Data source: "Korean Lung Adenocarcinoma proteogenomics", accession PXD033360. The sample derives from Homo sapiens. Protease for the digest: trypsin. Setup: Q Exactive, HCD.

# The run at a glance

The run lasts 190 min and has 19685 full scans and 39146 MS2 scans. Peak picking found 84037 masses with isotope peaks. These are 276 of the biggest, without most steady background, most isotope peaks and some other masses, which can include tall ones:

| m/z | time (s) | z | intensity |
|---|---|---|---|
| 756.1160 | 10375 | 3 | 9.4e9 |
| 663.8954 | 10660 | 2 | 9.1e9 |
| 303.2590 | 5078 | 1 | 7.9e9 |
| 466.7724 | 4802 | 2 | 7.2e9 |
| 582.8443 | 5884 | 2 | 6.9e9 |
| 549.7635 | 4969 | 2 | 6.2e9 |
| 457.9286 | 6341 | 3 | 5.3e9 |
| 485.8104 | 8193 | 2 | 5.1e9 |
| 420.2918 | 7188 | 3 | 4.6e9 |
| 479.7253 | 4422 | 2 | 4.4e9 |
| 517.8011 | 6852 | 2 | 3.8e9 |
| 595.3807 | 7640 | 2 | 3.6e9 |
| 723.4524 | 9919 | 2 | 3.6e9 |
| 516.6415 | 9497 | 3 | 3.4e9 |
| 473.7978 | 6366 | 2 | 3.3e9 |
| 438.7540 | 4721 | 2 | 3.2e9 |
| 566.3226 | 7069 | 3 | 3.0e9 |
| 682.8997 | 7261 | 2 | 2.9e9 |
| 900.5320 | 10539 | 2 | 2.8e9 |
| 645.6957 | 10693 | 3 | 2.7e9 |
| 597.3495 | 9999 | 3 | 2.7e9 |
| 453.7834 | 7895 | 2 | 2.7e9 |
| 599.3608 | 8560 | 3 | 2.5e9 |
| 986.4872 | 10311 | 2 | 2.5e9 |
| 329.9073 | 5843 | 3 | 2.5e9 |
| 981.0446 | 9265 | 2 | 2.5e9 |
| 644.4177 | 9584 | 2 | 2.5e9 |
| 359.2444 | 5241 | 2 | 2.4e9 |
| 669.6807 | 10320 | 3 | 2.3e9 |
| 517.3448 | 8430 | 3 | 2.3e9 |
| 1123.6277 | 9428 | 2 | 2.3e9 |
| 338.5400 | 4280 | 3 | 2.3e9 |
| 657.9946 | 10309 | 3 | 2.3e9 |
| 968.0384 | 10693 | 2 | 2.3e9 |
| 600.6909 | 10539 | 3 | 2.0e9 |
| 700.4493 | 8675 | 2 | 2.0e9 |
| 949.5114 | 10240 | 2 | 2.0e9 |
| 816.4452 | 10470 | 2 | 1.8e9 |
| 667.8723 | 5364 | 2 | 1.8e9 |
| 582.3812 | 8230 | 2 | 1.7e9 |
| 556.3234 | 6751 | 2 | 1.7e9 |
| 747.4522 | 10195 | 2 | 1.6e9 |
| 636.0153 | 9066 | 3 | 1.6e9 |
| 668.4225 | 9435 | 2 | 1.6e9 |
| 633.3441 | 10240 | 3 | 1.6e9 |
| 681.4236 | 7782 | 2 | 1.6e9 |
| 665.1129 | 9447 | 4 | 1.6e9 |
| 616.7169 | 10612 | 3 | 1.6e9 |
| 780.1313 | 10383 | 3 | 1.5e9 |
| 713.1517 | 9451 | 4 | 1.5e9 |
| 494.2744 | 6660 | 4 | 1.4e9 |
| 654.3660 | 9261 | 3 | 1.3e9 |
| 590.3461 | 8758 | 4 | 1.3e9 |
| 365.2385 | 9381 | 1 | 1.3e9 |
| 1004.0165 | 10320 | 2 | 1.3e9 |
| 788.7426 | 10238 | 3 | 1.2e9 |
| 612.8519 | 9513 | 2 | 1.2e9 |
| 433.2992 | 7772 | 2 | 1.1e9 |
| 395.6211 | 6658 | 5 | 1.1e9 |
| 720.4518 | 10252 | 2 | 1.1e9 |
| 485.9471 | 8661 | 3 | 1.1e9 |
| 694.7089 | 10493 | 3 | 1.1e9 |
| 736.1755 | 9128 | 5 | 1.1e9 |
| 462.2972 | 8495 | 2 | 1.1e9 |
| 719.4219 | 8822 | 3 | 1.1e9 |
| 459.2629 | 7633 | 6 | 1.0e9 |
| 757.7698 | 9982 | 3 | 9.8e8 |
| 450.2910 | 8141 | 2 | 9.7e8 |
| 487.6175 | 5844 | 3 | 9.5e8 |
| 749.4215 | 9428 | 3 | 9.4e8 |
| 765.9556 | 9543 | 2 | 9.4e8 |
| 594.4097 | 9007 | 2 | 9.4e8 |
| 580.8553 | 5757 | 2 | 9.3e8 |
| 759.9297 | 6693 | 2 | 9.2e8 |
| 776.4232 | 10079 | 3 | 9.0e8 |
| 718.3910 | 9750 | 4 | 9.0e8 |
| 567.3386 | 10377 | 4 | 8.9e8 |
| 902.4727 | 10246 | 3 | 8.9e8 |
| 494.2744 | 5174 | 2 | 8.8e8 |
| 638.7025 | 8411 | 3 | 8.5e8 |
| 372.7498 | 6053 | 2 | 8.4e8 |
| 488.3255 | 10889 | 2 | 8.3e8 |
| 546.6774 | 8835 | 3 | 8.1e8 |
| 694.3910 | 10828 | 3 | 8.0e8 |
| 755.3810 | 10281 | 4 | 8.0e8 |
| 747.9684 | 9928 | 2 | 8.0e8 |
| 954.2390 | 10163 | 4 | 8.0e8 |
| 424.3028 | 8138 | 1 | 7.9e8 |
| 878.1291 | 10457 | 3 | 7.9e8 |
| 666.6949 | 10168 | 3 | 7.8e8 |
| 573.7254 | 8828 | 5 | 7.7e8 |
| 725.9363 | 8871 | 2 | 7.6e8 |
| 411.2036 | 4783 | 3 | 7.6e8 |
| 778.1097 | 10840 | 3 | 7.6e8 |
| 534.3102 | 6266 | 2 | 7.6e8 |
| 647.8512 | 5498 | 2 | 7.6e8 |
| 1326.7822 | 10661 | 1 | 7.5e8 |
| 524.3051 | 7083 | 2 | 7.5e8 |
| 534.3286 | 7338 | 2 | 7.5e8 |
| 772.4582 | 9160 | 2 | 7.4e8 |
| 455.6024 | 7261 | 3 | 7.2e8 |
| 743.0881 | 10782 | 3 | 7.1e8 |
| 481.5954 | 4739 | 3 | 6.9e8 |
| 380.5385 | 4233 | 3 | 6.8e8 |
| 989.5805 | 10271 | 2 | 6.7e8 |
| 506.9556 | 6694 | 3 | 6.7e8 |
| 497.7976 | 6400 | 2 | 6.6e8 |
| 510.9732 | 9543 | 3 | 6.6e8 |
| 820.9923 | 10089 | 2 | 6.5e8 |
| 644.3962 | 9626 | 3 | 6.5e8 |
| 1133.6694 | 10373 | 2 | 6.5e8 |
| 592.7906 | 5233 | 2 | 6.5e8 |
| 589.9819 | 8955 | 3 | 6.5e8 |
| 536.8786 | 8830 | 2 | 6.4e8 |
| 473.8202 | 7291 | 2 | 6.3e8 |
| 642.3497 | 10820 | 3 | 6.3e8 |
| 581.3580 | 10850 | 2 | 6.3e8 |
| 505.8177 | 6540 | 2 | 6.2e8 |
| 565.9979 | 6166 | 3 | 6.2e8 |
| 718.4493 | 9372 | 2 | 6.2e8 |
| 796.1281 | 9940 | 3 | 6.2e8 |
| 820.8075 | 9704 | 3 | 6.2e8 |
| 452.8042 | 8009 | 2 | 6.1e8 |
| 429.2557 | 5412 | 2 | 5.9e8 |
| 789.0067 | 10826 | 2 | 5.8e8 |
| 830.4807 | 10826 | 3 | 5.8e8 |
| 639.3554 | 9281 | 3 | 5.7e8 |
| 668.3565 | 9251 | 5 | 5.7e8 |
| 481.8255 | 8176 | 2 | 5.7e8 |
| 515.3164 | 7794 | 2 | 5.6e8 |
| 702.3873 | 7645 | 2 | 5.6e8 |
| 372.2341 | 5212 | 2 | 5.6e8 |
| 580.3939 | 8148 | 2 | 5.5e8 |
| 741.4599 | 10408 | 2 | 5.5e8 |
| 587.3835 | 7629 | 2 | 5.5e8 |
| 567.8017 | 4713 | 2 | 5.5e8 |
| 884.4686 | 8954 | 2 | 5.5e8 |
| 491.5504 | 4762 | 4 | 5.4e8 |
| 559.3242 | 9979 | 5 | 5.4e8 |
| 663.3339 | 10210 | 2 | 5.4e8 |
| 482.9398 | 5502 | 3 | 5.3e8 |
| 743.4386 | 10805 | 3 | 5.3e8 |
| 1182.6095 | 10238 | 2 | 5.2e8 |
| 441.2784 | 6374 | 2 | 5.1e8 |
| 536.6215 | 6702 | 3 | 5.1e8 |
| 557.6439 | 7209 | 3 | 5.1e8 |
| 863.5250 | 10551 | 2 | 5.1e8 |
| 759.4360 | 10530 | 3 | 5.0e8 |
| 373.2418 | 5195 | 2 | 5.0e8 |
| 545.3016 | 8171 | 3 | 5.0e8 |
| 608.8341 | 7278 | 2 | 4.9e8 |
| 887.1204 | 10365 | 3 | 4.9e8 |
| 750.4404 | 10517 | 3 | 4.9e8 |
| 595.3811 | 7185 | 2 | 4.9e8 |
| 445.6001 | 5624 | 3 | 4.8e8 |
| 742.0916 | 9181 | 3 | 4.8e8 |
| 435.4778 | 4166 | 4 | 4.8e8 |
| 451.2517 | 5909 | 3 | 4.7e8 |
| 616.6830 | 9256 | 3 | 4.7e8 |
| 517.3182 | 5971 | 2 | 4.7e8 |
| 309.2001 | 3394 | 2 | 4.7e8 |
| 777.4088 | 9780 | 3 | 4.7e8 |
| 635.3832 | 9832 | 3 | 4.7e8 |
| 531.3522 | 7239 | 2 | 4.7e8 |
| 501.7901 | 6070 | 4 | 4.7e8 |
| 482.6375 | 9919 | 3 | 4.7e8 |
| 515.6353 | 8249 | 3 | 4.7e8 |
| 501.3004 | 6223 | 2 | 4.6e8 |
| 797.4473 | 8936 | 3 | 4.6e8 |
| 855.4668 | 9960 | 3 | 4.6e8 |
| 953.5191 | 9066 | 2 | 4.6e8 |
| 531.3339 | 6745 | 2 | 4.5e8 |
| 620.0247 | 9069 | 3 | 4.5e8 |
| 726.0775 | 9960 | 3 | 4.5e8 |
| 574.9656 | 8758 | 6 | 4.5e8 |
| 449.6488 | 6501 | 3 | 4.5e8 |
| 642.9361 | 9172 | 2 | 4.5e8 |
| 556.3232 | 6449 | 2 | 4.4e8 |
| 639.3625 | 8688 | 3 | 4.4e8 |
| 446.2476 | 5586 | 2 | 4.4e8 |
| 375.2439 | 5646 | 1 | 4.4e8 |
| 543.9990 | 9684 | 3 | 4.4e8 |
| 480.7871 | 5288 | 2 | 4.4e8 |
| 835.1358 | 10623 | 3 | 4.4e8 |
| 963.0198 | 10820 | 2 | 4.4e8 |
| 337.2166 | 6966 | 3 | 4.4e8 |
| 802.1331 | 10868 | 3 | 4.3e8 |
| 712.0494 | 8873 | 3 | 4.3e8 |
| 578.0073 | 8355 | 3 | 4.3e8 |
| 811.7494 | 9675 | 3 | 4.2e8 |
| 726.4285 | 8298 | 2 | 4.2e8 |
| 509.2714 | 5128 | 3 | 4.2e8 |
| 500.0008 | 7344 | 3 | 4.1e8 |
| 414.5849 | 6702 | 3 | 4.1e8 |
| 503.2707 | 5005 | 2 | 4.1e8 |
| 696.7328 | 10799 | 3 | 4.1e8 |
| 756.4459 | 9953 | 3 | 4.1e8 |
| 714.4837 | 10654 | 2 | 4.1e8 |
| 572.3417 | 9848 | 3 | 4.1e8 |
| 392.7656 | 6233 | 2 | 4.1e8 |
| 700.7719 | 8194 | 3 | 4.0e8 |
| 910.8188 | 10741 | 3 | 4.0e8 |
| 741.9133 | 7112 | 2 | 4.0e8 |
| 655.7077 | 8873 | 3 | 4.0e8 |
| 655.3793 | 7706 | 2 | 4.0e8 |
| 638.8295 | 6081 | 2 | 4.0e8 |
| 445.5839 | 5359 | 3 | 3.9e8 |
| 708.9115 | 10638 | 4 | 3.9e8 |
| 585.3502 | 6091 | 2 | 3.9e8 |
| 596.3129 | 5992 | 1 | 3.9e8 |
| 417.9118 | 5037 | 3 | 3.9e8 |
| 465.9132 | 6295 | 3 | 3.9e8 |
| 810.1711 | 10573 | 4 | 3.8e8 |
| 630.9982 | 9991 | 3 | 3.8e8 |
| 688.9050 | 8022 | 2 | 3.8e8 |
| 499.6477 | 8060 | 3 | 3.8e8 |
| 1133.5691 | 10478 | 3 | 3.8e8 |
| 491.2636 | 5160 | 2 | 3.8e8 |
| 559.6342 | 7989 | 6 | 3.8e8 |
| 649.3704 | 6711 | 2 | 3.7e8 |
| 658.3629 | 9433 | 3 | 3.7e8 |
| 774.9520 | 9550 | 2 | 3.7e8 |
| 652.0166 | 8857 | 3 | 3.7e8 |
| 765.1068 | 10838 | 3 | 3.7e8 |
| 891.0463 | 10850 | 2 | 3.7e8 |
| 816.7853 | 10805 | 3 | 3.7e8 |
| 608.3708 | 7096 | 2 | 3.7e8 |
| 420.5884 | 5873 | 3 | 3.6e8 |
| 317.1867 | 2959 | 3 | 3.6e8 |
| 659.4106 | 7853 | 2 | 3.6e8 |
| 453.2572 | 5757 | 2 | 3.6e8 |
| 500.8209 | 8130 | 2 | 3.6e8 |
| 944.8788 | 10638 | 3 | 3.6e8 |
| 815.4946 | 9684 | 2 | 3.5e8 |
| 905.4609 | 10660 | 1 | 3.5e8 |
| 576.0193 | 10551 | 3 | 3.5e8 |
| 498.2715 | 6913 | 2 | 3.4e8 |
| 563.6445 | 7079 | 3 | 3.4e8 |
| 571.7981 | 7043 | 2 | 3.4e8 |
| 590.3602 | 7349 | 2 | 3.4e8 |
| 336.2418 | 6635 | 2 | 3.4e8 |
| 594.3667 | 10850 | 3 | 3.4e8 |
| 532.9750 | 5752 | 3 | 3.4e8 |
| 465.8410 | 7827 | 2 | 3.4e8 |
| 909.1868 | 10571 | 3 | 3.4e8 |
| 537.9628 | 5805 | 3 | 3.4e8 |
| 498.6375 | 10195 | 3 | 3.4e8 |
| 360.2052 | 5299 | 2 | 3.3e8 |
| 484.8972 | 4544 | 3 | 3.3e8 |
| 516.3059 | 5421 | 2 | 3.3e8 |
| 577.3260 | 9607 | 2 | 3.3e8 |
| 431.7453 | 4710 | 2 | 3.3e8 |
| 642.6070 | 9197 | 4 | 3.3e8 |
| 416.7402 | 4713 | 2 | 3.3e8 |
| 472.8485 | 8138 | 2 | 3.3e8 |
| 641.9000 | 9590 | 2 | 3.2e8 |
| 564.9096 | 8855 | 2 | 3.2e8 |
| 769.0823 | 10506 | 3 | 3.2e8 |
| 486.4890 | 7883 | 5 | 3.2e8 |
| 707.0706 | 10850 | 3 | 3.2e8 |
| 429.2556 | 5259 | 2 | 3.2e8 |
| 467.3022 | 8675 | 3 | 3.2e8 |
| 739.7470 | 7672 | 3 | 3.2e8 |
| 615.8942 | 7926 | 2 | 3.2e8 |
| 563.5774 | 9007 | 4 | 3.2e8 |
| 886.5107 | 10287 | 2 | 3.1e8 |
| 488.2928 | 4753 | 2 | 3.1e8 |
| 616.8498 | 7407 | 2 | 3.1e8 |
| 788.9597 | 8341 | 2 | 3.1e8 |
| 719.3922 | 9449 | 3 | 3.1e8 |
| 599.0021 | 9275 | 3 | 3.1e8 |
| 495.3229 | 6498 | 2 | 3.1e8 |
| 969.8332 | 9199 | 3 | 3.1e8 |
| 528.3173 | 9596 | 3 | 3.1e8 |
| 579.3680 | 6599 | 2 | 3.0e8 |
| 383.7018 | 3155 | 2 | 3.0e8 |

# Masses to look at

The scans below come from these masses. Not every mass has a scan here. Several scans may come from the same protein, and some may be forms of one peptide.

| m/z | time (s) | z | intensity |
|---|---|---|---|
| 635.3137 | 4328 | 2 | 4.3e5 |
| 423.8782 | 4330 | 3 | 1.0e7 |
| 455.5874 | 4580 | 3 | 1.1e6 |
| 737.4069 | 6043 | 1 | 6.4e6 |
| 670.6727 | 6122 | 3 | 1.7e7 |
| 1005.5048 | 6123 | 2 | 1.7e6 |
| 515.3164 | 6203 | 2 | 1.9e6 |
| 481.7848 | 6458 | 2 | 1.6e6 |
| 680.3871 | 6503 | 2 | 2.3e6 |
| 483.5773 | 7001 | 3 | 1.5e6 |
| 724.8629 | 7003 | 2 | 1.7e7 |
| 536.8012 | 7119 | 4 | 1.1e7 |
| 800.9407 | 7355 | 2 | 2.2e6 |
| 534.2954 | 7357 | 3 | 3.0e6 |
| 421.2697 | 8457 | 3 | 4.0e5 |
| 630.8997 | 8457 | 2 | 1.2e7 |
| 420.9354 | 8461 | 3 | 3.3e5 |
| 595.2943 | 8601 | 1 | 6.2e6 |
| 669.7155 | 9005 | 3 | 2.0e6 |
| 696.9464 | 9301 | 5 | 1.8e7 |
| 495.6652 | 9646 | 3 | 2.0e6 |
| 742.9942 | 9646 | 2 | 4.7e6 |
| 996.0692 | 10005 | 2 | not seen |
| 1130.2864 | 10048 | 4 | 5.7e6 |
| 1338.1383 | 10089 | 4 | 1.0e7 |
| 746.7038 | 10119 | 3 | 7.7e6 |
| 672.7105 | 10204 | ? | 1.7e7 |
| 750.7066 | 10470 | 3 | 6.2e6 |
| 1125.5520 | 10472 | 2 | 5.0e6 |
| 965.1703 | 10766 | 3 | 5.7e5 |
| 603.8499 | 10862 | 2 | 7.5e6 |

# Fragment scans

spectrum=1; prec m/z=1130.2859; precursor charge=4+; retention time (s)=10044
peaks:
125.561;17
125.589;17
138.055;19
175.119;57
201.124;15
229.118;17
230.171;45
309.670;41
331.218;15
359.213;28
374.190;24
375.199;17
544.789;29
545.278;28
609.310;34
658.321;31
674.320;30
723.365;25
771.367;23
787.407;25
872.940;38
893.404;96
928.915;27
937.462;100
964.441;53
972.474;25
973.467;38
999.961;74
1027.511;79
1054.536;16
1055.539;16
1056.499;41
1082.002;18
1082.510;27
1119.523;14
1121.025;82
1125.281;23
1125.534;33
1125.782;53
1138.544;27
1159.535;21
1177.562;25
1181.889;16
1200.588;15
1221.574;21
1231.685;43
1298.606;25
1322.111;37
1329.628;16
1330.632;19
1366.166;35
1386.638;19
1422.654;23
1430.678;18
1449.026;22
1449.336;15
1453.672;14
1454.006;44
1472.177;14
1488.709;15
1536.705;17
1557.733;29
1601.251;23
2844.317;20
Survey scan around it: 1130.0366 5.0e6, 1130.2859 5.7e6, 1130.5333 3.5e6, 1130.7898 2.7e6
Match: [TMT6plex]-EGEELGEGERPEEDAAALELSSDEAVEVEEVIEESRAER isolated at M+2 - 99%
From: Caveolae-associated protein 1 (CAVIN1, Q6NZI2)
Labelled peaks: 175.119 = y1, 201.124 = int(LS), 229.118 = int(VE), 230.171 = cleaved tag, 309.670 = y5^2+, 331.218 = a1, 359.213 = b1, 374.190 = y6^2+, 375.199 = y3, 544.789 = y9^2+, 545.278 = b3, 609.310 = y10^2+, 658.321 = b10^2+, 674.320 = b4, 723.365 = y12^2+, 771.367 = b12^2+, 787.407 = b5, 872.940 = y15^2+, 893.404 = b14^2+, 928.915 = b15^2+, 937.462 = y16^2+, 964.441 = b16^2+, 972.474 = y8-NH3, 973.467 = b7, 999.961 = b17^2+, 1056.499 = b18^2+, 1082.002 = y19^2+, 1082.510 = y19^2+ iso1, 1121.025 = b19^2+, 1125.281 = precursor-H2O^4+, 1125.534 = precursor-NH3^4+, 1125.782 = precursor-NH3^4+ iso1, 1138.544 = y20^2+, 1159.535 = b9, 1177.562 = b20^2+, 1181.889 = y32^3+, 1200.588 = y10-NH3, 1298.606 = b10-NH3, 1322.111 = b23^2+, 1329.628 = y11-NH3, 1330.632 = y11-NH3 iso1, 1366.166 = y25^2+, 1386.638 = b24^2+, 1557.733 = y13-NH3, 1601.251 = y29^2+

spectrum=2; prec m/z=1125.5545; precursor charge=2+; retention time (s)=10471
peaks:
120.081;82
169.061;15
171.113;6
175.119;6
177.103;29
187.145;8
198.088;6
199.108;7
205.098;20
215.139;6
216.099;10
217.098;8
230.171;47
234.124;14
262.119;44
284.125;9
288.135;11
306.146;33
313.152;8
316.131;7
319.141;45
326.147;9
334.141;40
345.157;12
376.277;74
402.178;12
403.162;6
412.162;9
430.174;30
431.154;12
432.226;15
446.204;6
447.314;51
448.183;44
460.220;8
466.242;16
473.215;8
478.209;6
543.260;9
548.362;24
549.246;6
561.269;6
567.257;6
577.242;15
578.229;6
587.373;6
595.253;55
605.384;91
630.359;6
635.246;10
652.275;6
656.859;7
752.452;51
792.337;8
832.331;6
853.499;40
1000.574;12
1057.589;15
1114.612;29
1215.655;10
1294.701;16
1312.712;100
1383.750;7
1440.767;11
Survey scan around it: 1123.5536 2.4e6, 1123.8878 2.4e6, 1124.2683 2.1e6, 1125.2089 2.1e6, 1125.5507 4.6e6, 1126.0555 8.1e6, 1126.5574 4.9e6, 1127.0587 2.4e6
Match: [Acetyl]-SGFNFGGTGAPTGGFTFGTAK[TMT6plex] - 99%
From: Nuclear pore glycoprotein p62 (NUP62, P37198)
Labelled peaks: 120.081 = F immonium, 169.061 = b2-H2O, 171.113 = int(PT-CO), 177.103 = int(GF-CO), 198.088 = int(GGT-H2O), 199.108 = int(PT), 205.098 = int(GF), 216.099 = int(GGT), 230.171 = cleaved tag, 234.124 = int(FN-CO), 262.119 = int(FN), 306.146 = a3, 313.152 = int(PTGG), 316.131 = b3-H2O, 319.141 = int(GFN), 334.141 = b3, 376.277 = y1, 430.174 = b4-H2O, 431.154 = b4-NH3, 447.314 = y2, 448.183 = b4, 460.220 = int(PTGGF), 548.362 = y3, 561.269 = int(PTGGFT), 567.257 = a5, 577.242 = b5-H2O, 578.229 = b5-NH3, 587.373 = y4-H2O, 595.253 = b5, 605.384 = y4, 635.246 = b6-NH3, 652.275 = b6, 656.859 = y11^2+, 752.452 = y5, 792.337 = b8-H2O, 853.499 = y6, 1000.574 = y7, 1057.589 = y8, 1114.612 = y9, 1215.655 = y10, 1294.701 = y11-H2O, 1312.712 = y11, 1383.750 = y12, 1440.767 = y13

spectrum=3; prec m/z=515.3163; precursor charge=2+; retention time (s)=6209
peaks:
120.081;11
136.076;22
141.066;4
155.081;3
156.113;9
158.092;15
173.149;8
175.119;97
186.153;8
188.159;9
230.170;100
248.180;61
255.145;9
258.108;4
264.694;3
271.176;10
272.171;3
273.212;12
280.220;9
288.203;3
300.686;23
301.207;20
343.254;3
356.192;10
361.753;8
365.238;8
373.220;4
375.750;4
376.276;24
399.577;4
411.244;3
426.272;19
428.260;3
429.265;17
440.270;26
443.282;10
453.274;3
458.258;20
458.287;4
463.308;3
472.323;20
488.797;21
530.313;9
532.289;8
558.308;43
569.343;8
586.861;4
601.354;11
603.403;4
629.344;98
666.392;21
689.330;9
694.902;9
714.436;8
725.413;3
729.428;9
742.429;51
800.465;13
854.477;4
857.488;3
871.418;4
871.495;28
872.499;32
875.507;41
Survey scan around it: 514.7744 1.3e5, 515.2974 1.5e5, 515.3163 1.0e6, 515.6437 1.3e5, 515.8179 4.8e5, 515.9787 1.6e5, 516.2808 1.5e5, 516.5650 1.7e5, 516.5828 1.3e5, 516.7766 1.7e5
Match: [TMT6plex]-AQEALIR - 95%
From: Unhealthy ribosome biogenesis protein 2 homolog (URB2, Q14146)
Labelled peaks: 158.092 = y1-NH3, 175.119 = y1, 230.170 = cleaved tag, 271.176 = y2-NH3, 273.212 = a1, 288.203 = y2, 301.207 = b1, 429.265 = b2, 472.323 = y4, 530.313 = a3, 558.308 = b3, 601.354 = a4, 629.344 = b4, 714.436 = a5, 729.428 = y6, 742.429 = b5

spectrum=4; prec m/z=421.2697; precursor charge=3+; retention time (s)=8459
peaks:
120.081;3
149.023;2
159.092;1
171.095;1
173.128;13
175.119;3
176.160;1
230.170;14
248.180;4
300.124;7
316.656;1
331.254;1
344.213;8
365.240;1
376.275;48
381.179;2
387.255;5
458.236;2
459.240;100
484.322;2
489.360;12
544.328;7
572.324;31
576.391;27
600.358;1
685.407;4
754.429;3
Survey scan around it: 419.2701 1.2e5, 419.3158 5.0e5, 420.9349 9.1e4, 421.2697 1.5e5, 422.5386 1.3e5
Match: [TMT6plex]-NDLISIK[TMT6plex] isolated at M+1 - 99%
From: Protein NOXP20 (FAM114A1, Q8IWE2)
Labelled peaks: 230.170 = cleaved tag, 344.213 = b1, 376.275 = y1, 459.240 = b2, 489.360 = y2, 544.328 = a3, 572.324 = b3, 576.391 = y3, 685.407 = b4, 754.429 = b5-H2O

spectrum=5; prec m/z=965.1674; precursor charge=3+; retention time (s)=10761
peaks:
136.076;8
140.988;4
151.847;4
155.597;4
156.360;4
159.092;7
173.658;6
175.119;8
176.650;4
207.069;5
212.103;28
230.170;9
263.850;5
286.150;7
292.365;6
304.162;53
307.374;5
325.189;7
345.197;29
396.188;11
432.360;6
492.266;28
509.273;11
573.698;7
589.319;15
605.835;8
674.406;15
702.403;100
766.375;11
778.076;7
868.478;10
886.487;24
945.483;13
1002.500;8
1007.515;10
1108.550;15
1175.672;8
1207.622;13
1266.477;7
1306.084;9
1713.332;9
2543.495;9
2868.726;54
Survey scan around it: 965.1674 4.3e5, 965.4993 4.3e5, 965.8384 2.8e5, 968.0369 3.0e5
Match: [TMT6plex]-DFPIPSPNLYSQLNALQFTVDER - 90%
From: Bridge-like lipid transfer protein family member 3B (BLTP3B, A0JNW5)
Labelled peaks: 136.076 = Y immonium, 175.119 = y1, 212.103 = int(PN), 230.170 = cleaved tag, 286.150 = y2-H2O, 304.162 = y2, 325.189 = int(PNL), 345.197 = b1, 396.188 = int(PSPN), 492.266 = b2, 509.273 = int(PSPNL), 589.319 = b3, 674.406 = a4, 702.403 = b4, 766.375 = y6, 868.478 = b6-H2O, 886.487 = b6, 1007.515 = y8

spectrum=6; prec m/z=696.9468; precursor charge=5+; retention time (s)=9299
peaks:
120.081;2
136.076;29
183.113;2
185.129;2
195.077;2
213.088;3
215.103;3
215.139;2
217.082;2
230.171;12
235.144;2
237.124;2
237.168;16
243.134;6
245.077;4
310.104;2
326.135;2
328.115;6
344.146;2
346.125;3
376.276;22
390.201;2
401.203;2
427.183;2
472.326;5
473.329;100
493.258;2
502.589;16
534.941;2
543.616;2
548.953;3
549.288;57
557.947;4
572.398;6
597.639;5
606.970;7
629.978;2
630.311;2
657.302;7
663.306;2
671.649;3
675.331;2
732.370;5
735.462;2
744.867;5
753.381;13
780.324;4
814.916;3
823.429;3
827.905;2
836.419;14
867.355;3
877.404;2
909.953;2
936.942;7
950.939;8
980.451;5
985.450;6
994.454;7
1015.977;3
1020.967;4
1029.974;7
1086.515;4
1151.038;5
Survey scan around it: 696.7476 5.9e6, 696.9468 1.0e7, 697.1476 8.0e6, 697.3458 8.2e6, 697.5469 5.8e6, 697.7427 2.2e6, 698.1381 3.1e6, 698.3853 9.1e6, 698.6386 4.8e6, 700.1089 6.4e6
Match: unidentified

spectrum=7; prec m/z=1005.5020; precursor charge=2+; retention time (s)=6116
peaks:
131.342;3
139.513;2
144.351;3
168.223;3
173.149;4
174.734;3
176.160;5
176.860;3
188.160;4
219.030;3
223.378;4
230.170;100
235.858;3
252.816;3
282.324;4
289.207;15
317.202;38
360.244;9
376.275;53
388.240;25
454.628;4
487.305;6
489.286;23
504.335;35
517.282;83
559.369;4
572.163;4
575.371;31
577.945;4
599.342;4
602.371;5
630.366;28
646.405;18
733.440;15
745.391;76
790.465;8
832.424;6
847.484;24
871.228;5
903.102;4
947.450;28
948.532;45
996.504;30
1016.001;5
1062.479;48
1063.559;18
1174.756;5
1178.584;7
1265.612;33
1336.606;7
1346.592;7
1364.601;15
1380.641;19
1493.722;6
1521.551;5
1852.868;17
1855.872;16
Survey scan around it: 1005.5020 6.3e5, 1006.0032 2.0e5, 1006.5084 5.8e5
Match: [TMT6plex]-SAEIDSDDTGGSAAQK[TMT6plex] - 99%
From: Kinesin-1 heavy chain (KIF5B, P33176)
Labelled peaks: 230.170 = cleaved tag, 289.207 = a1, 317.202 = b1, 360.244 = a2, 376.275 = y1, 388.240 = b2, 487.305 = y2-NH3, 489.286 = a3, 504.335 = y2, 517.282 = b3, 575.371 = y3, 602.371 = a4, 630.366 = b4, 646.405 = y4, 733.440 = y5, 745.391 = b5, 790.465 = y6, 832.424 = b6, 847.484 = y7, 947.450 = b7, 948.532 = y8, 996.504 = precursor-H2O^2+, 1062.479 = b8, 1063.559 = y9, 1178.584 = y10, 1265.612 = y11, 1336.606 = a12, 1346.592 = b12-H2O, 1364.601 = b12, 1380.641 = y12, 1493.722 = y13

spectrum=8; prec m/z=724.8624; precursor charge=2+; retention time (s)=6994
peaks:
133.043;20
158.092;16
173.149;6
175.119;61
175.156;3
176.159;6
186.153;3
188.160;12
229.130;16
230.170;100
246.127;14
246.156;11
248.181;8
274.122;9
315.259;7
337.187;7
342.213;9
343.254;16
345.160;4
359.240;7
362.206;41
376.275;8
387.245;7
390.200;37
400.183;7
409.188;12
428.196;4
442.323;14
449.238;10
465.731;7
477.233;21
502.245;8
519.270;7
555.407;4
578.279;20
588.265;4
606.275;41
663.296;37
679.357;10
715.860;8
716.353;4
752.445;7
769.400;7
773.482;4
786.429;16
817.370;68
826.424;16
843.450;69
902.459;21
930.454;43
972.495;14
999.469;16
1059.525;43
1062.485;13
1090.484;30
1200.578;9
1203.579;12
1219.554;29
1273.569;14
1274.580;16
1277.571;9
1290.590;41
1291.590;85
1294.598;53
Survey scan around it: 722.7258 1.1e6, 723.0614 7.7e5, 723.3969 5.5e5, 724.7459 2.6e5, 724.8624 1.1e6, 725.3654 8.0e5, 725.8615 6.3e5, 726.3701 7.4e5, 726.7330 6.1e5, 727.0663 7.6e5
Match: [TMT6plex]-C[Carbamidomethyl]SEGPGLC[Carbamidomethyl]LAR - 99%
From: Deaminated glutathione amidase (NIT1, Q86X76)
Labelled peaks: 133.043 = C(cam) immonium, 158.092 = y1-NH3, 175.119 = y1, 229.130 = y2-NH3, 230.170 = cleaved tag, 246.127 = int(LC[Carbamidomethyl]-CO), 246.156 = y2, 274.122 = int(LC[Carbamidomethyl]), 342.213 = y3-NH3, 345.160 = int(C[Carbamidomethyl]LA), 359.240 = y3, 362.206 = a1, 390.200 = b1, 428.196 = int(PGLC[Carbamidomethyl]), 449.238 = a2, 477.233 = b2, 502.245 = y4-NH3, 519.270 = y4, 578.279 = a3, 588.265 = b3-H2O, 606.275 = b3, 663.296 = b4, 715.860 = precursor-H2O^2+, 716.353 = precursor-NH3^2+, 769.400 = y7-NH3, 786.429 = y7, 817.370 = b6, 826.424 = y8-NH3, 843.450 = y8, 902.459 = a7, 930.454 = b7, 972.495 = y9, 1059.525 = y10, 1062.485 = a8, 1090.484 = b8, 1203.579 = b9

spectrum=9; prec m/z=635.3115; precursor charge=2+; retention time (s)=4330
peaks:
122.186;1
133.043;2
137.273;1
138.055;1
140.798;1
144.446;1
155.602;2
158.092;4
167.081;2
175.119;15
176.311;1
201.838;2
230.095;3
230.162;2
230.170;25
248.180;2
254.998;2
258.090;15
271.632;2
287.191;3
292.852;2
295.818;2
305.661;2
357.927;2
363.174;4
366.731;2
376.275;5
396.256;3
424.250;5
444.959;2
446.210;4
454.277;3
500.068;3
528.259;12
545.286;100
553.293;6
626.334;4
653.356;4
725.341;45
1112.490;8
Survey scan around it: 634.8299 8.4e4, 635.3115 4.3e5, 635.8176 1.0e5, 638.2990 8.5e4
Match: [TMT6plex]-GHEGDPC[Carbamidomethyl]LR - 95%
From: Dickkopf-related protein 2 (DKK2, Q9UBU2)
Labelled peaks: 133.043 = C(cam) immonium, 158.092 = y1-NH3, 175.119 = y1, 230.095 = int(PC[Carbamidomethyl]-CO), 230.170 = cleaved tag, 258.090 = int(PC[Carbamidomethyl]), 287.191 = b1, 305.661 = b4^2+, 363.174 = b5^2+, 396.256 = a2, 424.250 = b2, 528.259 = y4-NH3, 545.286 = y4, 553.293 = b3, 725.341 = b5

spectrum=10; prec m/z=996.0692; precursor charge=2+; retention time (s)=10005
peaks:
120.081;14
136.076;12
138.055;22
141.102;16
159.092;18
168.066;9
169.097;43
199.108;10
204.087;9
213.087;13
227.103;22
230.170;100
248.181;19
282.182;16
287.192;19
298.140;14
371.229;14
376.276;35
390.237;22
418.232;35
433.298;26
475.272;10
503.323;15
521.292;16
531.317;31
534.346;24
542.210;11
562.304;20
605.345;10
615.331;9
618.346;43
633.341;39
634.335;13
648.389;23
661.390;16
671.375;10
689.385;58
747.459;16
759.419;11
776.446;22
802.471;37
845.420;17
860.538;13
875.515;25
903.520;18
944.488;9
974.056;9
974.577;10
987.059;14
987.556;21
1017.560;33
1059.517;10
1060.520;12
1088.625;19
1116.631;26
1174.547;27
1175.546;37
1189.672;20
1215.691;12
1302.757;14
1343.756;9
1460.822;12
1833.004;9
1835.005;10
Match: [TMT6plex]-GMLSAITNVVQNTGK[TMT6plex] - 99%
From: Protein NOXP20 (FAM114A1, Q8IWE2)
Labelled peaks: 230.170 = cleaved tag, 287.192 = b1, 376.276 = y1, 390.237 = a2, 418.232 = b2, 433.298 = y2, 503.323 = a3, 531.317 = b3, 534.346 = y3, 618.346 = b4, 648.389 = y4, 661.390 = a5, 671.375 = b5-H2O, 689.385 = b5, 759.419 = y5-NH3, 776.446 = y5, 802.471 = b6, 875.515 = y6, 903.520 = b7, 974.577 = y7, 987.059 = precursor-H2O^2+, 987.556 = precursor-NH3^2+, 1017.560 = b8, 1088.625 = y8, 1116.631 = b9, 1189.672 = y9, 1215.691 = b10, 1302.757 = y10, 1343.756 = b11, 1460.822 = y12
Another precursor seems to contribute: [TMT6plex]-SSASAPDVDDPEAFPALA, charge 2, m/z 994.99; its peaks: 371.229 = y4, 475.272 = b3, 562.304 = b4, 633.341 = b5, 845.420 = b7, 944.488 = b8, 1059.517 = b9, 1174.547 = b10

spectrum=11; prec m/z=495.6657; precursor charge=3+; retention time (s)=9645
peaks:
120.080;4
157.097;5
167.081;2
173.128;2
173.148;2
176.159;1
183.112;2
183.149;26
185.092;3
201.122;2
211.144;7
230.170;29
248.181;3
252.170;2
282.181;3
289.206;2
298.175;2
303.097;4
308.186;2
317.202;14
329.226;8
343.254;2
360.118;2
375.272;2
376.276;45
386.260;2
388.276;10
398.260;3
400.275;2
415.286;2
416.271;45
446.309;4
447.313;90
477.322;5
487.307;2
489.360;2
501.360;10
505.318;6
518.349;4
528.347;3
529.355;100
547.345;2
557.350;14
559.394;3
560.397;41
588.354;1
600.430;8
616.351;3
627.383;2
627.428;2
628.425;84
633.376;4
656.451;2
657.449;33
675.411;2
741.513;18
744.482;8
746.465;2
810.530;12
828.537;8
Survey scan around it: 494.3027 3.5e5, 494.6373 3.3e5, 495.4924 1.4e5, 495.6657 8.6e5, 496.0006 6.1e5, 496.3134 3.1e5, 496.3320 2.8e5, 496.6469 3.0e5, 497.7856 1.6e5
Match: [TMT6plex]-SVLVLSPLAK[TMT6plex] - 99%
From: Liver carboxylesterase 1 (CES1, P23141) (or a close relative)
Labelled peaks: 157.097 = int(SP-CO), 167.081 = int(SP-H2O), 173.128 = int(LS-CO), 183.112 = int(LS-H2O), 183.149 = int(PL-CO), 185.092 = int(SP), 201.122 = int(LS), 211.144 = int(PL), 230.170 = cleaved tag, 282.181 = int(PLA), 289.206 = a1, 298.175 = int(LSP), 317.202 = b1, 329.226 = y4^2+, 376.276 = y1, 388.276 = a2, 398.260 = b2-H2O, 416.271 = b2, 447.313 = y2, 501.360 = a3, 529.355 = b3, 560.397 = y3, 600.430 = a4, 628.425 = b4, 657.449 = y4, 741.513 = b5, 744.482 = y5, 810.530 = b6-H2O, 828.537 = b6

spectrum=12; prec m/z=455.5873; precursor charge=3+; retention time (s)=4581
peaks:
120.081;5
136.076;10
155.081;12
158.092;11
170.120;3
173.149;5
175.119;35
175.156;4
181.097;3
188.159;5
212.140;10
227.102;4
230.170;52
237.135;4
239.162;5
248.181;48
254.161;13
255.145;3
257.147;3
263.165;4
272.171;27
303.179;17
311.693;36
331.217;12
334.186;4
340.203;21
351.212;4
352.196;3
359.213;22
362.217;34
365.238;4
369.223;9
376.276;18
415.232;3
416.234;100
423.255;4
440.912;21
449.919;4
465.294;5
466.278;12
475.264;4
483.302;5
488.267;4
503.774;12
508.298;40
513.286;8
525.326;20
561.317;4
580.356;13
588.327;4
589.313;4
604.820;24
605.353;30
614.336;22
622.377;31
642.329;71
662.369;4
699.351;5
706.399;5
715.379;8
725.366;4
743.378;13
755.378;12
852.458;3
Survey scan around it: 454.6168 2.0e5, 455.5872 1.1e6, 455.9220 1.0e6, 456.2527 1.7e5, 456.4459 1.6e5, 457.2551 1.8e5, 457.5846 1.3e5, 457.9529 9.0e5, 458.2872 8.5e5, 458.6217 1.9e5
Match: [TMT6plex]-EGPETPPRPR - 99%
From: GAS2-like protein 1 (GAS2L1, Q99501)
Labelled peaks: 155.081 = int(GP), 158.092 = y1-NH3, 175.119 = y1, 227.102 = int(PE), 230.170 = cleaved tag, 254.161 = y2-H2O, 255.145 = y2-NH3, 263.165 = y4^2+, 272.171 = y2, 303.179 = y5-NH3^2+, 311.693 = y5^2+, 331.217 = a1, 351.212 = int(PPR), 359.213 = b1, 362.217 = y6^2+, 416.234 = b2, 475.264 = y8^2+, 503.774 = y9^2+, 508.298 = y4-NH3, 513.286 = b3, 525.326 = y4, 605.353 = y5-NH3, 614.336 = a4, 622.377 = y5, 642.329 = b4, 706.399 = y6-NH3, 715.379 = a5, 725.366 = b5-H2O, 743.378 = b5

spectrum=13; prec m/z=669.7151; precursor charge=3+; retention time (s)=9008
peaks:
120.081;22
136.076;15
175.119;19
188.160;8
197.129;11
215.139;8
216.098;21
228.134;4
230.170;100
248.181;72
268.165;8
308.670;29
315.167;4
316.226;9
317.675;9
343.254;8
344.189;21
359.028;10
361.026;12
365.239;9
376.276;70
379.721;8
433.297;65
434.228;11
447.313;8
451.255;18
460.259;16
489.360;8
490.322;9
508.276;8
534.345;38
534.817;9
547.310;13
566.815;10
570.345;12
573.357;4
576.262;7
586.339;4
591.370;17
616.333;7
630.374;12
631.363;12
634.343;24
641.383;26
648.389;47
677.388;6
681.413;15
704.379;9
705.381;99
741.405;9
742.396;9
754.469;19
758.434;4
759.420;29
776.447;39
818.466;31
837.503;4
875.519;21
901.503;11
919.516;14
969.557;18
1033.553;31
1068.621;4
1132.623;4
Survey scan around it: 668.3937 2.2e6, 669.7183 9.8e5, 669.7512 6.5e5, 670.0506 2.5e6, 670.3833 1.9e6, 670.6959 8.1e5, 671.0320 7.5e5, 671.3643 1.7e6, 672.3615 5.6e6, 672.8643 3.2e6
Against scan 10, the neutral mass is about 16.00 Da heavier. Shared peaks include scan 10's y1, y2, y3, y4, y5 and y6. Moved by the same mass: scan 10's b2 to 434.228, b3 to 547.310, b4 to 634.343, b5 to 705.381, b6 to 818.466.
Match: [TMT6plex]-GM[Oxidation]LSAITNVVQNTGK[TMT6plex] - 99%
From: Protein NOXP20 (FAM114A1, Q8IWE2)
Labelled peaks: 197.129 = int(IT-H2O), 215.139 = int(IT), 216.098 = int(TN), 228.134 = int(VQ), 230.170 = cleaved tag, 315.167 = int(TNV), 376.276 = y1, 379.721 = y5-H2O^2+, 433.297 = y2, 434.228 = b2, 534.345 = y3, 547.310 = b3, 570.345 = b4-CH4SO, 586.339 = y9-H2O^2+, 616.333 = b4-H2O, 630.374 = y4-H2O, 631.363 = y4-NH3, 634.343 = b4, 641.383 = b5-CH4SO, 648.389 = y4, 677.388 = a5, 705.381 = b5, 754.469 = b6-CH4SO, 758.434 = y5-H2O, 759.420 = y5-NH3, 776.447 = y5, 818.466 = b6, 875.519 = y6, 901.503 = b7-H2O, 919.516 = b7, 969.557 = b8-CH4SO, 1033.553 = b8, 1068.621 = b9-CH4SO, 1132.623 = b9

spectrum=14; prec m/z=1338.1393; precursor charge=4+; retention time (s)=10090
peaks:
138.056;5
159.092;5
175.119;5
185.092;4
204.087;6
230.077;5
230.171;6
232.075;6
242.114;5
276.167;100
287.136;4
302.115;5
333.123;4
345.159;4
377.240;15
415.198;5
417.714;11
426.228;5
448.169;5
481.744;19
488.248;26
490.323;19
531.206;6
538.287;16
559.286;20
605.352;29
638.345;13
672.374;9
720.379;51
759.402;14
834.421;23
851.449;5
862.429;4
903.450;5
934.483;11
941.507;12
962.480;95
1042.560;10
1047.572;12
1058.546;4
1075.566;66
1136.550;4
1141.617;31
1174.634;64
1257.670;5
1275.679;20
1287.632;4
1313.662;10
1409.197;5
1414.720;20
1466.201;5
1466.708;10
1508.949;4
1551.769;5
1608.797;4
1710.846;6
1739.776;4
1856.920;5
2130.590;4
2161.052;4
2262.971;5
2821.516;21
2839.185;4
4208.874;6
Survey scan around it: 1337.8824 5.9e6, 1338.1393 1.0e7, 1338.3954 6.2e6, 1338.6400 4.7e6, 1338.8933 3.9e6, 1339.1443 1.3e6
Match: no confident match

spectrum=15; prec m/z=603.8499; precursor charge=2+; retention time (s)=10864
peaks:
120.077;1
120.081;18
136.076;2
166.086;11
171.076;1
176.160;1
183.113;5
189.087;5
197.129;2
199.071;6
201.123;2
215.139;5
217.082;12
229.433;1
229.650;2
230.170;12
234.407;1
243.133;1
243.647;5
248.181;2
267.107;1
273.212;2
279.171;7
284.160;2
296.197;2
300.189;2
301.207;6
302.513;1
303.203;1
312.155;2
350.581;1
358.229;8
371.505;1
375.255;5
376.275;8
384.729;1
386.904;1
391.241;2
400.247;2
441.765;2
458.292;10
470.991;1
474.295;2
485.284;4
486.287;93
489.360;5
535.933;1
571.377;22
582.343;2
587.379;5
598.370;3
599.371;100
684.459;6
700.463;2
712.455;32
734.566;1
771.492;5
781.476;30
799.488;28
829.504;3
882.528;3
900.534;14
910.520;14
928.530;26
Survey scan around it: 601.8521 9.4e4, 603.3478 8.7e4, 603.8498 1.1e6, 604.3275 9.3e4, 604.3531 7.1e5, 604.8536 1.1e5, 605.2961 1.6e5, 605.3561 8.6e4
Match: [TMT6plex]-AGQLLSELF - 60%; else [TMT6plex]-AGQLISELF - 35%
From: Liver carboxylesterase 1 (CES1, P23141) (or a close relative)
Labelled peaks, assuming the first: 120.081 = F immonium, 166.086 = y1, 183.113 = int(LS-H2O), 189.087 = int(SE-CO), 199.071 = int(SE-H2O), 201.123 = int(LS), 215.139 = int(EL-CO), 217.082 = int(SE), 230.170 = cleaved tag, 243.133 = int(EL), 273.212 = a1, 279.171 = y2, 301.207 = b1, 358.229 = b2, 458.292 = a3, 486.287 = b3, 571.377 = a4, 582.343 = b4-NH3, 599.371 = b4, 684.459 = a5, 712.455 = b5, 771.492 = a6, 781.476 = b6-H2O, 799.488 = b6, 900.534 = a7, 910.520 = b7-H2O, 928.530 = b7

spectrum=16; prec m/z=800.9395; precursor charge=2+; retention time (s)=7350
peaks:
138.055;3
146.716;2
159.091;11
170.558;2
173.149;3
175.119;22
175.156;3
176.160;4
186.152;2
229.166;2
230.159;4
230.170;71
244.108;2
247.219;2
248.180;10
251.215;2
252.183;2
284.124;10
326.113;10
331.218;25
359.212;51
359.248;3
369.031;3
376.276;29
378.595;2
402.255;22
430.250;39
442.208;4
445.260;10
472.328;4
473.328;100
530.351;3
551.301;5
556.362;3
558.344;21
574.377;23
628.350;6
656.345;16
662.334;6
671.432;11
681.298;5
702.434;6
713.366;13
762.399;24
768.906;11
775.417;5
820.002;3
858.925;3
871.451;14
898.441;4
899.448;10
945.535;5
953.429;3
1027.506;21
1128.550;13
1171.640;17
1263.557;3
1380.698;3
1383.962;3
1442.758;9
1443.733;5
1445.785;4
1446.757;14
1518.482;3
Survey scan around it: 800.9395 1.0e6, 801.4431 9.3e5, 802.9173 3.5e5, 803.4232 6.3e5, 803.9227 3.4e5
Match: [TMT6plex]-EAPEGWQTPK[TMT6plex] - 99%
From: Small ribosomal subunit protein mS38 (AURKAIP1, Q9NWT8)
Labelled peaks: 159.091 = W immonium, 230.170 = cleaved tag, 244.108 = int(GW), 284.124 = int(PEG), 331.218 = a1, 359.212 = b1, 359.248 = y1-NH3, 376.276 = y1, 402.255 = a2, 430.250 = b2, 473.328 = y2, 556.362 = y3-H2O, 574.377 = y3, 628.350 = a4, 656.345 = b4, 702.434 = y4, 713.366 = b5, 871.451 = a6, 899.448 = b6, 945.535 = y6, 1027.506 = b7, 1128.550 = b8, 1171.640 = y8

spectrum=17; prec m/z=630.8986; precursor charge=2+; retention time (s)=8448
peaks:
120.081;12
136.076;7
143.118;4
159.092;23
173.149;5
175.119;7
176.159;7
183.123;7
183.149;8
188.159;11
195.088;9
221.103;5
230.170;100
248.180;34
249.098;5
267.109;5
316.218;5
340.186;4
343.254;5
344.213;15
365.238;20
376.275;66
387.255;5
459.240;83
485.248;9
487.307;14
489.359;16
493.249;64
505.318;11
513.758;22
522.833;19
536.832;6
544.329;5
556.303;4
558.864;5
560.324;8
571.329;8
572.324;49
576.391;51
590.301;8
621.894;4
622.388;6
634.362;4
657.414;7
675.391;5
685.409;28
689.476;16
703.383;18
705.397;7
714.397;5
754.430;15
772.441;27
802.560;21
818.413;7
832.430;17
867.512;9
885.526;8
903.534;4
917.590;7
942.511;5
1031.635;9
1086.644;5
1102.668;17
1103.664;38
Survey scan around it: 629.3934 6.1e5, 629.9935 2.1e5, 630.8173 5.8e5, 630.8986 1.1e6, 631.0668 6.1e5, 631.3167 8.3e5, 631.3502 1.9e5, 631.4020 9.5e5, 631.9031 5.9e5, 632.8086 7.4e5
Match: [TMT6plex]-NDLISIK[TMT6plex] - 99%
From: Protein NOXP20 (FAM114A1, Q8IWE2)
Labelled peaks: 230.170 = cleaved tag, 316.218 = a1, 344.213 = b1, 376.275 = y1, 459.240 = b2, 489.359 = y2, 544.329 = a3, 572.324 = b3, 576.391 = y3, 621.894 = precursor-H2O^2+, 622.388 = precursor-NH3^2+, 657.414 = a4, 685.409 = b4, 689.476 = y4, 754.430 = b5-H2O, 772.441 = b5, 802.560 = y5, 867.512 = b6-H2O, 885.526 = b6, 917.590 = y6

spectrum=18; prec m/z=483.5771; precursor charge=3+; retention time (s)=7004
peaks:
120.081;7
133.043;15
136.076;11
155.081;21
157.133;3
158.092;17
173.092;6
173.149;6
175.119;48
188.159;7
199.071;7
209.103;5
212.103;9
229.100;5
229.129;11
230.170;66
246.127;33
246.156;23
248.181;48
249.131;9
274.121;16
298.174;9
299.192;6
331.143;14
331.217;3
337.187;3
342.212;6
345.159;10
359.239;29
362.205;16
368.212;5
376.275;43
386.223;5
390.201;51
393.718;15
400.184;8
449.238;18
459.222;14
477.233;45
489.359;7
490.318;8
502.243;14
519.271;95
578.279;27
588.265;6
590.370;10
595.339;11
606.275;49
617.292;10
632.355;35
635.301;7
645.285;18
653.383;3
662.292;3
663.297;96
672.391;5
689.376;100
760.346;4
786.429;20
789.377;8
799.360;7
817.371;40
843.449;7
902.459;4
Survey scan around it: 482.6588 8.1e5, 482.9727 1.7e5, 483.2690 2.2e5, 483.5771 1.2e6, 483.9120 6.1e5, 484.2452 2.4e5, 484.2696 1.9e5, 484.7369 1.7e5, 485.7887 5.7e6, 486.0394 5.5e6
Same neutral mass as scan 8, in a different charge state and at about the same time. The peaks in common include scan 8's b4, b6, y1, y2, y3, y4, y7 and y8.
Match: [TMT6plex]-C[Carbamidomethyl]SEGPGLC[Carbamidomethyl]LAR - 99%
From: Deaminated glutathione amidase (NIT1, Q86X76)
Labelled peaks: 133.043 = C(cam) immonium, 155.081 = int(GP), 158.092 = y1-NH3, 175.119 = y1, 212.103 = int(GPG), 229.129 = y2-NH3, 230.170 = cleaved tag, 246.127 = int(LC[Carbamidomethyl]-CO), 246.156 = y2, 274.121 = int(LC[Carbamidomethyl]), 331.143 = int(GLC[Carbamidomethyl]), 342.212 = y3-NH3, 345.159 = int(C[Carbamidomethyl]LA), 359.239 = y3, 362.205 = a1, 390.201 = b1, 393.718 = y7^2+, 449.238 = a2, 459.222 = b2-H2O, 477.233 = b2, 502.243 = y4-NH3, 519.271 = y4, 578.279 = a3, 588.265 = b3-H2O, 606.275 = b3, 632.355 = y5, 635.301 = a4, 645.285 = b4-H2O, 663.297 = b4, 689.376 = y6, 760.346 = b5, 786.429 = y7, 789.377 = a6, 799.360 = b6-H2O, 817.371 = b6, 843.449 = y8

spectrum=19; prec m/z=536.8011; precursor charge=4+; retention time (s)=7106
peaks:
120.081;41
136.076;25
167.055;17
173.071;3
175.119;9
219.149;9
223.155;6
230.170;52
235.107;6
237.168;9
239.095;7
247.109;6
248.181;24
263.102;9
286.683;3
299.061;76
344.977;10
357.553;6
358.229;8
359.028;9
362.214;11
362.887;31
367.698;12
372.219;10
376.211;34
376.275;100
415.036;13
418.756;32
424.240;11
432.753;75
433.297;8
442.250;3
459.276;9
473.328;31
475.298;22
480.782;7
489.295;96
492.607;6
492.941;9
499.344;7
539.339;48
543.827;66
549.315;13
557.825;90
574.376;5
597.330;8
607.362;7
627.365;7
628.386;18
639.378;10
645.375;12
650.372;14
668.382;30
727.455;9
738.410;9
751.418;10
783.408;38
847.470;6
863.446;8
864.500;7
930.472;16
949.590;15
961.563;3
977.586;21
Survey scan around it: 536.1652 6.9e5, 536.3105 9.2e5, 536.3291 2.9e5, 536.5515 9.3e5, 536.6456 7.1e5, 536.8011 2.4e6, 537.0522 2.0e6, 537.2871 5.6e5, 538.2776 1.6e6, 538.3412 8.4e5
Match: [TMT6plex]-NRNHLLHVFDEYK[TMT6plex] isolated at M+1 - 99%
From: Annexin A4 (ANXA4, P09525)
Labelled peaks: 120.081 = F immonium, 136.076 = Y immonium, 230.170 = cleaved tag, 235.107 = int(FD-CO), 263.102 = int(FD), 367.698 = b4-NH3^2+, 372.219 = b7^3+, 376.211 = b4^2+, 376.275 = y1, 424.240 = b5-NH3^2+, 432.753 = b5^2+, 480.782 = b6-NH3^2+, 489.295 = b6^2+, 492.607 = b10^3+, 492.941 = b10^3+ iso1, 539.339 = y2, 549.315 = b7-NH3^2+, 557.825 = b7^2+, 597.330 = b3-NH3, 607.362 = b8^2+, 650.372 = y3-H2O, 668.382 = y3, 738.410 = b10^2+, 751.418 = b4, 783.408 = y4, 847.470 = b5-NH3, 864.500 = b5, 930.472 = y5, 949.590 = a6, 977.586 = b6

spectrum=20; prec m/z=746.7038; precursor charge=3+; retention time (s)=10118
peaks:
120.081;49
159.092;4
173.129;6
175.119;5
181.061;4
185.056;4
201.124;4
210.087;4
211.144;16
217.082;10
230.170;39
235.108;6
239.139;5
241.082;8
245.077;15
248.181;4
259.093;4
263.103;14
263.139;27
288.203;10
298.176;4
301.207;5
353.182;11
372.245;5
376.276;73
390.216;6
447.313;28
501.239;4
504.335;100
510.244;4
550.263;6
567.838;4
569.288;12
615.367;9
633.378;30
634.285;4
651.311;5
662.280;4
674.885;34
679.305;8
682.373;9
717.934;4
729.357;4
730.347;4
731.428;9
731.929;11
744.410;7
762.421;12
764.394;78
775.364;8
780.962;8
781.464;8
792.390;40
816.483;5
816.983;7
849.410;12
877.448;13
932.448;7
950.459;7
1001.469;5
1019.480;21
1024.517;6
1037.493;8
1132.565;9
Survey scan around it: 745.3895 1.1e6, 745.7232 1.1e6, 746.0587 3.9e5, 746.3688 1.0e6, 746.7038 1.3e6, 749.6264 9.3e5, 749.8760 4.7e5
Match: no confident match

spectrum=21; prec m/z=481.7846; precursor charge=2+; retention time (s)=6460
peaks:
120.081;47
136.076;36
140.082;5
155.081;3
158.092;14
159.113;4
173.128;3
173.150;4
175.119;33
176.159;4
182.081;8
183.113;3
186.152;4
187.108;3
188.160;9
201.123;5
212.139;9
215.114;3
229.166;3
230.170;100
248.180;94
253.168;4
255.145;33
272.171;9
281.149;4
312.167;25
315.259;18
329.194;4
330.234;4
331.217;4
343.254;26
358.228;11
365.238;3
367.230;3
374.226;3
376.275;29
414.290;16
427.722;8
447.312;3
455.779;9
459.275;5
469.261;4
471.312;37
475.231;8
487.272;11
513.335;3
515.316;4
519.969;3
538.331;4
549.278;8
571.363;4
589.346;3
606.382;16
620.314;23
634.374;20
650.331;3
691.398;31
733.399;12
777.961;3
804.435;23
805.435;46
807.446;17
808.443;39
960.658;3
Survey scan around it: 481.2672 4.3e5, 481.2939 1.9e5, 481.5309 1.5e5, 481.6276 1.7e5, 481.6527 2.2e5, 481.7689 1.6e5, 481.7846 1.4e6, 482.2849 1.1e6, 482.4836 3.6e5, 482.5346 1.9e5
Match: [TMT6plex]-LAGYGPR - 99%
From: Calmodulin-regulated spectrin-associated protein 3 (CAMSAP3, Q9P1Y5)
Labelled peaks: 136.076 = Y immonium, 158.092 = y1-NH3, 175.119 = y1, 230.170 = cleaved tag, 255.145 = y2-NH3, 272.171 = y2, 312.167 = y3-NH3, 315.259 = a1, 329.194 = y3, 343.254 = b1, 414.290 = b2, 471.312 = b3, 475.231 = y4-NH3, 549.278 = y5, 606.382 = a4, 620.314 = y6, 634.374 = b4, 691.398 = b5

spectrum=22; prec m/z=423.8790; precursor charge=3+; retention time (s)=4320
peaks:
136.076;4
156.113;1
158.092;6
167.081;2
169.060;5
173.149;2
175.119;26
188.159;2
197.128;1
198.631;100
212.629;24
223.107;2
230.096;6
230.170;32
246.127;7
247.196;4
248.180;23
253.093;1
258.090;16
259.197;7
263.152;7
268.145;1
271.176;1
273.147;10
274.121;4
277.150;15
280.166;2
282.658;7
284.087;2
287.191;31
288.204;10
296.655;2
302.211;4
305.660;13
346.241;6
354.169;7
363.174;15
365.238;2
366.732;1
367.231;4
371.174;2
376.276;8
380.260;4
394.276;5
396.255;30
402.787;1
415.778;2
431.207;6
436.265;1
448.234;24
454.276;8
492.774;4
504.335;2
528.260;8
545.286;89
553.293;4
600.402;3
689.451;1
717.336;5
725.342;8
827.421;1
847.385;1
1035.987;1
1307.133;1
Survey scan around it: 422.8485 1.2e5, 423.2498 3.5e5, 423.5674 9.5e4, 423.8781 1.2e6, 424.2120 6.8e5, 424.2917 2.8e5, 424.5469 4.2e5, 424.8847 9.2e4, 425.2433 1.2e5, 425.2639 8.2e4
The same neutral mass as scan 9, at another charge and at about the same time. The peaks in common include scan 9's b1, b3, b4^2+, b5, b5^2+, y1 and y4.
Match: [TMT6plex]-GHEGDPC[Carbamidomethyl]LR - 99%
From: Dickkopf-related protein 2 (DKK2, Q9UBU2)
Labelled peaks: 158.092 = y1-NH3, 175.119 = y1, 212.629 = b2^2+, 230.096 = int(PC[Carbamidomethyl]-CO), 230.170 = cleaved tag, 246.127 = int(C[Carbamidomethyl]L-CO), 258.090 = int(PC[Carbamidomethyl]), 259.197 = a1, 268.145 = b3-H2O^2+, 271.176 = y2-NH3, 273.147 = y4^2+, 274.121 = int(C[Carbamidomethyl]L), 277.150 = b3^2+, 287.191 = b1, 288.204 = y2, 296.655 = b4-H2O^2+, 305.660 = b4^2+, 354.169 = b5-H2O^2+, 363.174 = b5^2+, 371.174 = int(PC[Carbamidomethyl]L), 396.255 = a2, 431.207 = y3-NH3, 448.234 = y3, 528.260 = y4-NH3, 545.286 = y4, 553.293 = b3, 717.336 = y6, 725.342 = b5

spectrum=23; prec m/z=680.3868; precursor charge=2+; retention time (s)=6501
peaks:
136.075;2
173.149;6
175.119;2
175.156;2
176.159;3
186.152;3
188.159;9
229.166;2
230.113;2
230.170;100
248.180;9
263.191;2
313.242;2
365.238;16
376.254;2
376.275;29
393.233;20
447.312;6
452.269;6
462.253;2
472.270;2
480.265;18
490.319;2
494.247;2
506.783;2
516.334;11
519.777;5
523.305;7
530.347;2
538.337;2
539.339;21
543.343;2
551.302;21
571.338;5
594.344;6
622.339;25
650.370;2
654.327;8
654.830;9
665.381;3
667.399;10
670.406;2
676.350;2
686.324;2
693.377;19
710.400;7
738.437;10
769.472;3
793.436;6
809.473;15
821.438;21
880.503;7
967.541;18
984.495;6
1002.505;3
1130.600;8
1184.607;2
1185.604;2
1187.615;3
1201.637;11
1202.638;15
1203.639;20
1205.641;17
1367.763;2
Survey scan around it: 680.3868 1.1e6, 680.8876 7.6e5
Match: [TMT6plex]-YSAAAQYK[TMT6plex] - 99%
From: Ribonuclease K6 (RNASE6, Q93091)
Labelled peaks: 136.075 = Y immonium, 230.113 = int(SAA), 230.170 = cleaved tag, 365.238 = a1, 376.275 = y1, 393.233 = b1, 452.269 = a2, 462.253 = b2-H2O, 480.265 = b2, 523.305 = a3, 539.339 = y2, 551.302 = b3, 594.344 = a4, 622.339 = b4, 650.370 = y3-NH3, 665.381 = a5, 667.399 = y3, 693.377 = b5, 738.437 = y4, 793.436 = a6, 809.473 = y5, 821.438 = b6, 880.503 = y6, 967.541 = y7, 984.495 = b7

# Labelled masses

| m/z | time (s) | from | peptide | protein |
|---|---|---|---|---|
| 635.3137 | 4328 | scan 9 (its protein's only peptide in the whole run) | [TMT6plex]-GHEGDPC[Carbamidomethyl]LR | DKK2 (rests on one peptide) |
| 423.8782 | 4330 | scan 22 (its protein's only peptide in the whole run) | [TMT6plex]-GHEGDPC[Carbamidomethyl]LR | DKK2 (rests on one peptide) |
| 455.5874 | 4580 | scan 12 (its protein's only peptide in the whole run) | [TMT6plex]-EGPETPPRPR | GAS2L1 (rests on one peptide) |
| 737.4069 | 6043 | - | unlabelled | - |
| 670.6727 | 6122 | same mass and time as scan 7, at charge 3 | [TMT6plex]-SAEIDSDDTGGSAAQK[TMT6plex] | KIF5B |
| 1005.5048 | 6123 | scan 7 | [TMT6plex]-SAEIDSDDTGGSAAQK[TMT6plex] | KIF5B |
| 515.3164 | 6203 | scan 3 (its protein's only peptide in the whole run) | [TMT6plex]-AQEALIR | URB2 (rests on one peptide) |
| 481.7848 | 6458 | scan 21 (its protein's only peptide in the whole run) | [TMT6plex]-LAGYGPR | CAMSAP3 (rests on one peptide) |
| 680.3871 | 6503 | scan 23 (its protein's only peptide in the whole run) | [TMT6plex]-YSAAAQYK[TMT6plex] | RNASE6 (rests on one peptide) |
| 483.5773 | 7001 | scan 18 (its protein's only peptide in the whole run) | [TMT6plex]-C[Carbamidomethyl]SEGPGLC[Carbamidomethyl]LAR | NIT1 (rests on one peptide) |
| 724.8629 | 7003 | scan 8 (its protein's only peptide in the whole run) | [TMT6plex]-C[Carbamidomethyl]SEGPGLC[Carbamidomethyl]LAR | NIT1 (rests on one peptide) |
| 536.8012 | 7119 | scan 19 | [TMT6plex]-NRNHLLHVFDEYK[TMT6plex] isolated at M+1 | ANXA4 |
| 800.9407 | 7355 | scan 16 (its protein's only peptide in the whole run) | [TMT6plex]-EAPEGWQTPK[TMT6plex] | AURKAIP1 (rests on one peptide) |
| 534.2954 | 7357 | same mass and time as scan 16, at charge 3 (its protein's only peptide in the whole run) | [TMT6plex]-EAPEGWQTPK[TMT6plex] | AURKAIP1 (rests on one peptide) |
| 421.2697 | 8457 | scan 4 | [TMT6plex]-NDLISIK[TMT6plex] isolated at M+1 | FAM114A1 |
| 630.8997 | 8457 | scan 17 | [TMT6plex]-NDLISIK[TMT6plex] | FAM114A1 |
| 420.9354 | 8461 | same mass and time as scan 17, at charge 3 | [TMT6plex]-NDLISIK[TMT6plex] | FAM114A1 |
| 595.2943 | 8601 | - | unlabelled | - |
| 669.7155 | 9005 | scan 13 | [TMT6plex]-GM[Oxidation]LSAITNVVQNTGK[TMT6plex] | FAM114A1 |
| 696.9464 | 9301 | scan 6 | unlabelled | - |
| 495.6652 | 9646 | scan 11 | [TMT6plex]-SVLVLSPLAK[TMT6plex] | CES1 (or a close relative) |
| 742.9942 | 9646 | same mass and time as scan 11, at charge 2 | [TMT6plex]-SVLVLSPLAK[TMT6plex] | CES1 (or a close relative) |
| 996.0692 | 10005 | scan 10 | [TMT6plex]-GMLSAITNVVQNTGK[TMT6plex] | FAM114A1 |
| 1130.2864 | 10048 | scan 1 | [TMT6plex]-EGEELGEGERPEEDAAALELSSDEAVEVEEVIEESRAER isolated at M+2 | CAVIN1 |
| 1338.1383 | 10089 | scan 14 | unlabelled | - |
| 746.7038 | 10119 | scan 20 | unlabelled | - |
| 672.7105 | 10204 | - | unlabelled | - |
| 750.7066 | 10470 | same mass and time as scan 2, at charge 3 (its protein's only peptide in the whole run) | [Acetyl]-SGFNFGGTGAPTGGFTFGTAK[TMT6plex] | NUP62 (rests on one peptide) |
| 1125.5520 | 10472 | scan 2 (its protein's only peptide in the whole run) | [Acetyl]-SGFNFGGTGAPTGGFTFGTAK[TMT6plex] | NUP62 (rests on one peptide) |
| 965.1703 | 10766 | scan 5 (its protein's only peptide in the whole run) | [TMT6plex]-DFPIPSPNLYSQLNALQFTVDER | BLTP3B (rests on one peptide) |
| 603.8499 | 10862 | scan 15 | [TMT6plex]-AGQLLSELF (I or L uncertain) | CES1 (or a close relative) |

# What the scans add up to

- Scans 4, 10, 13 and 17: 2 peptides of Protein NOXP20 (FAM114A1, Q8IWE2). These scans cover residues 207-221 and 333-339 of its 563 residues.
- Scans 11 and 15: 2 peptides of Liver carboxylesterase 1 (CES1, P23141). These scans cover residues 93-101 and 228-237 of its 567 residues. Each could also come from a close relative.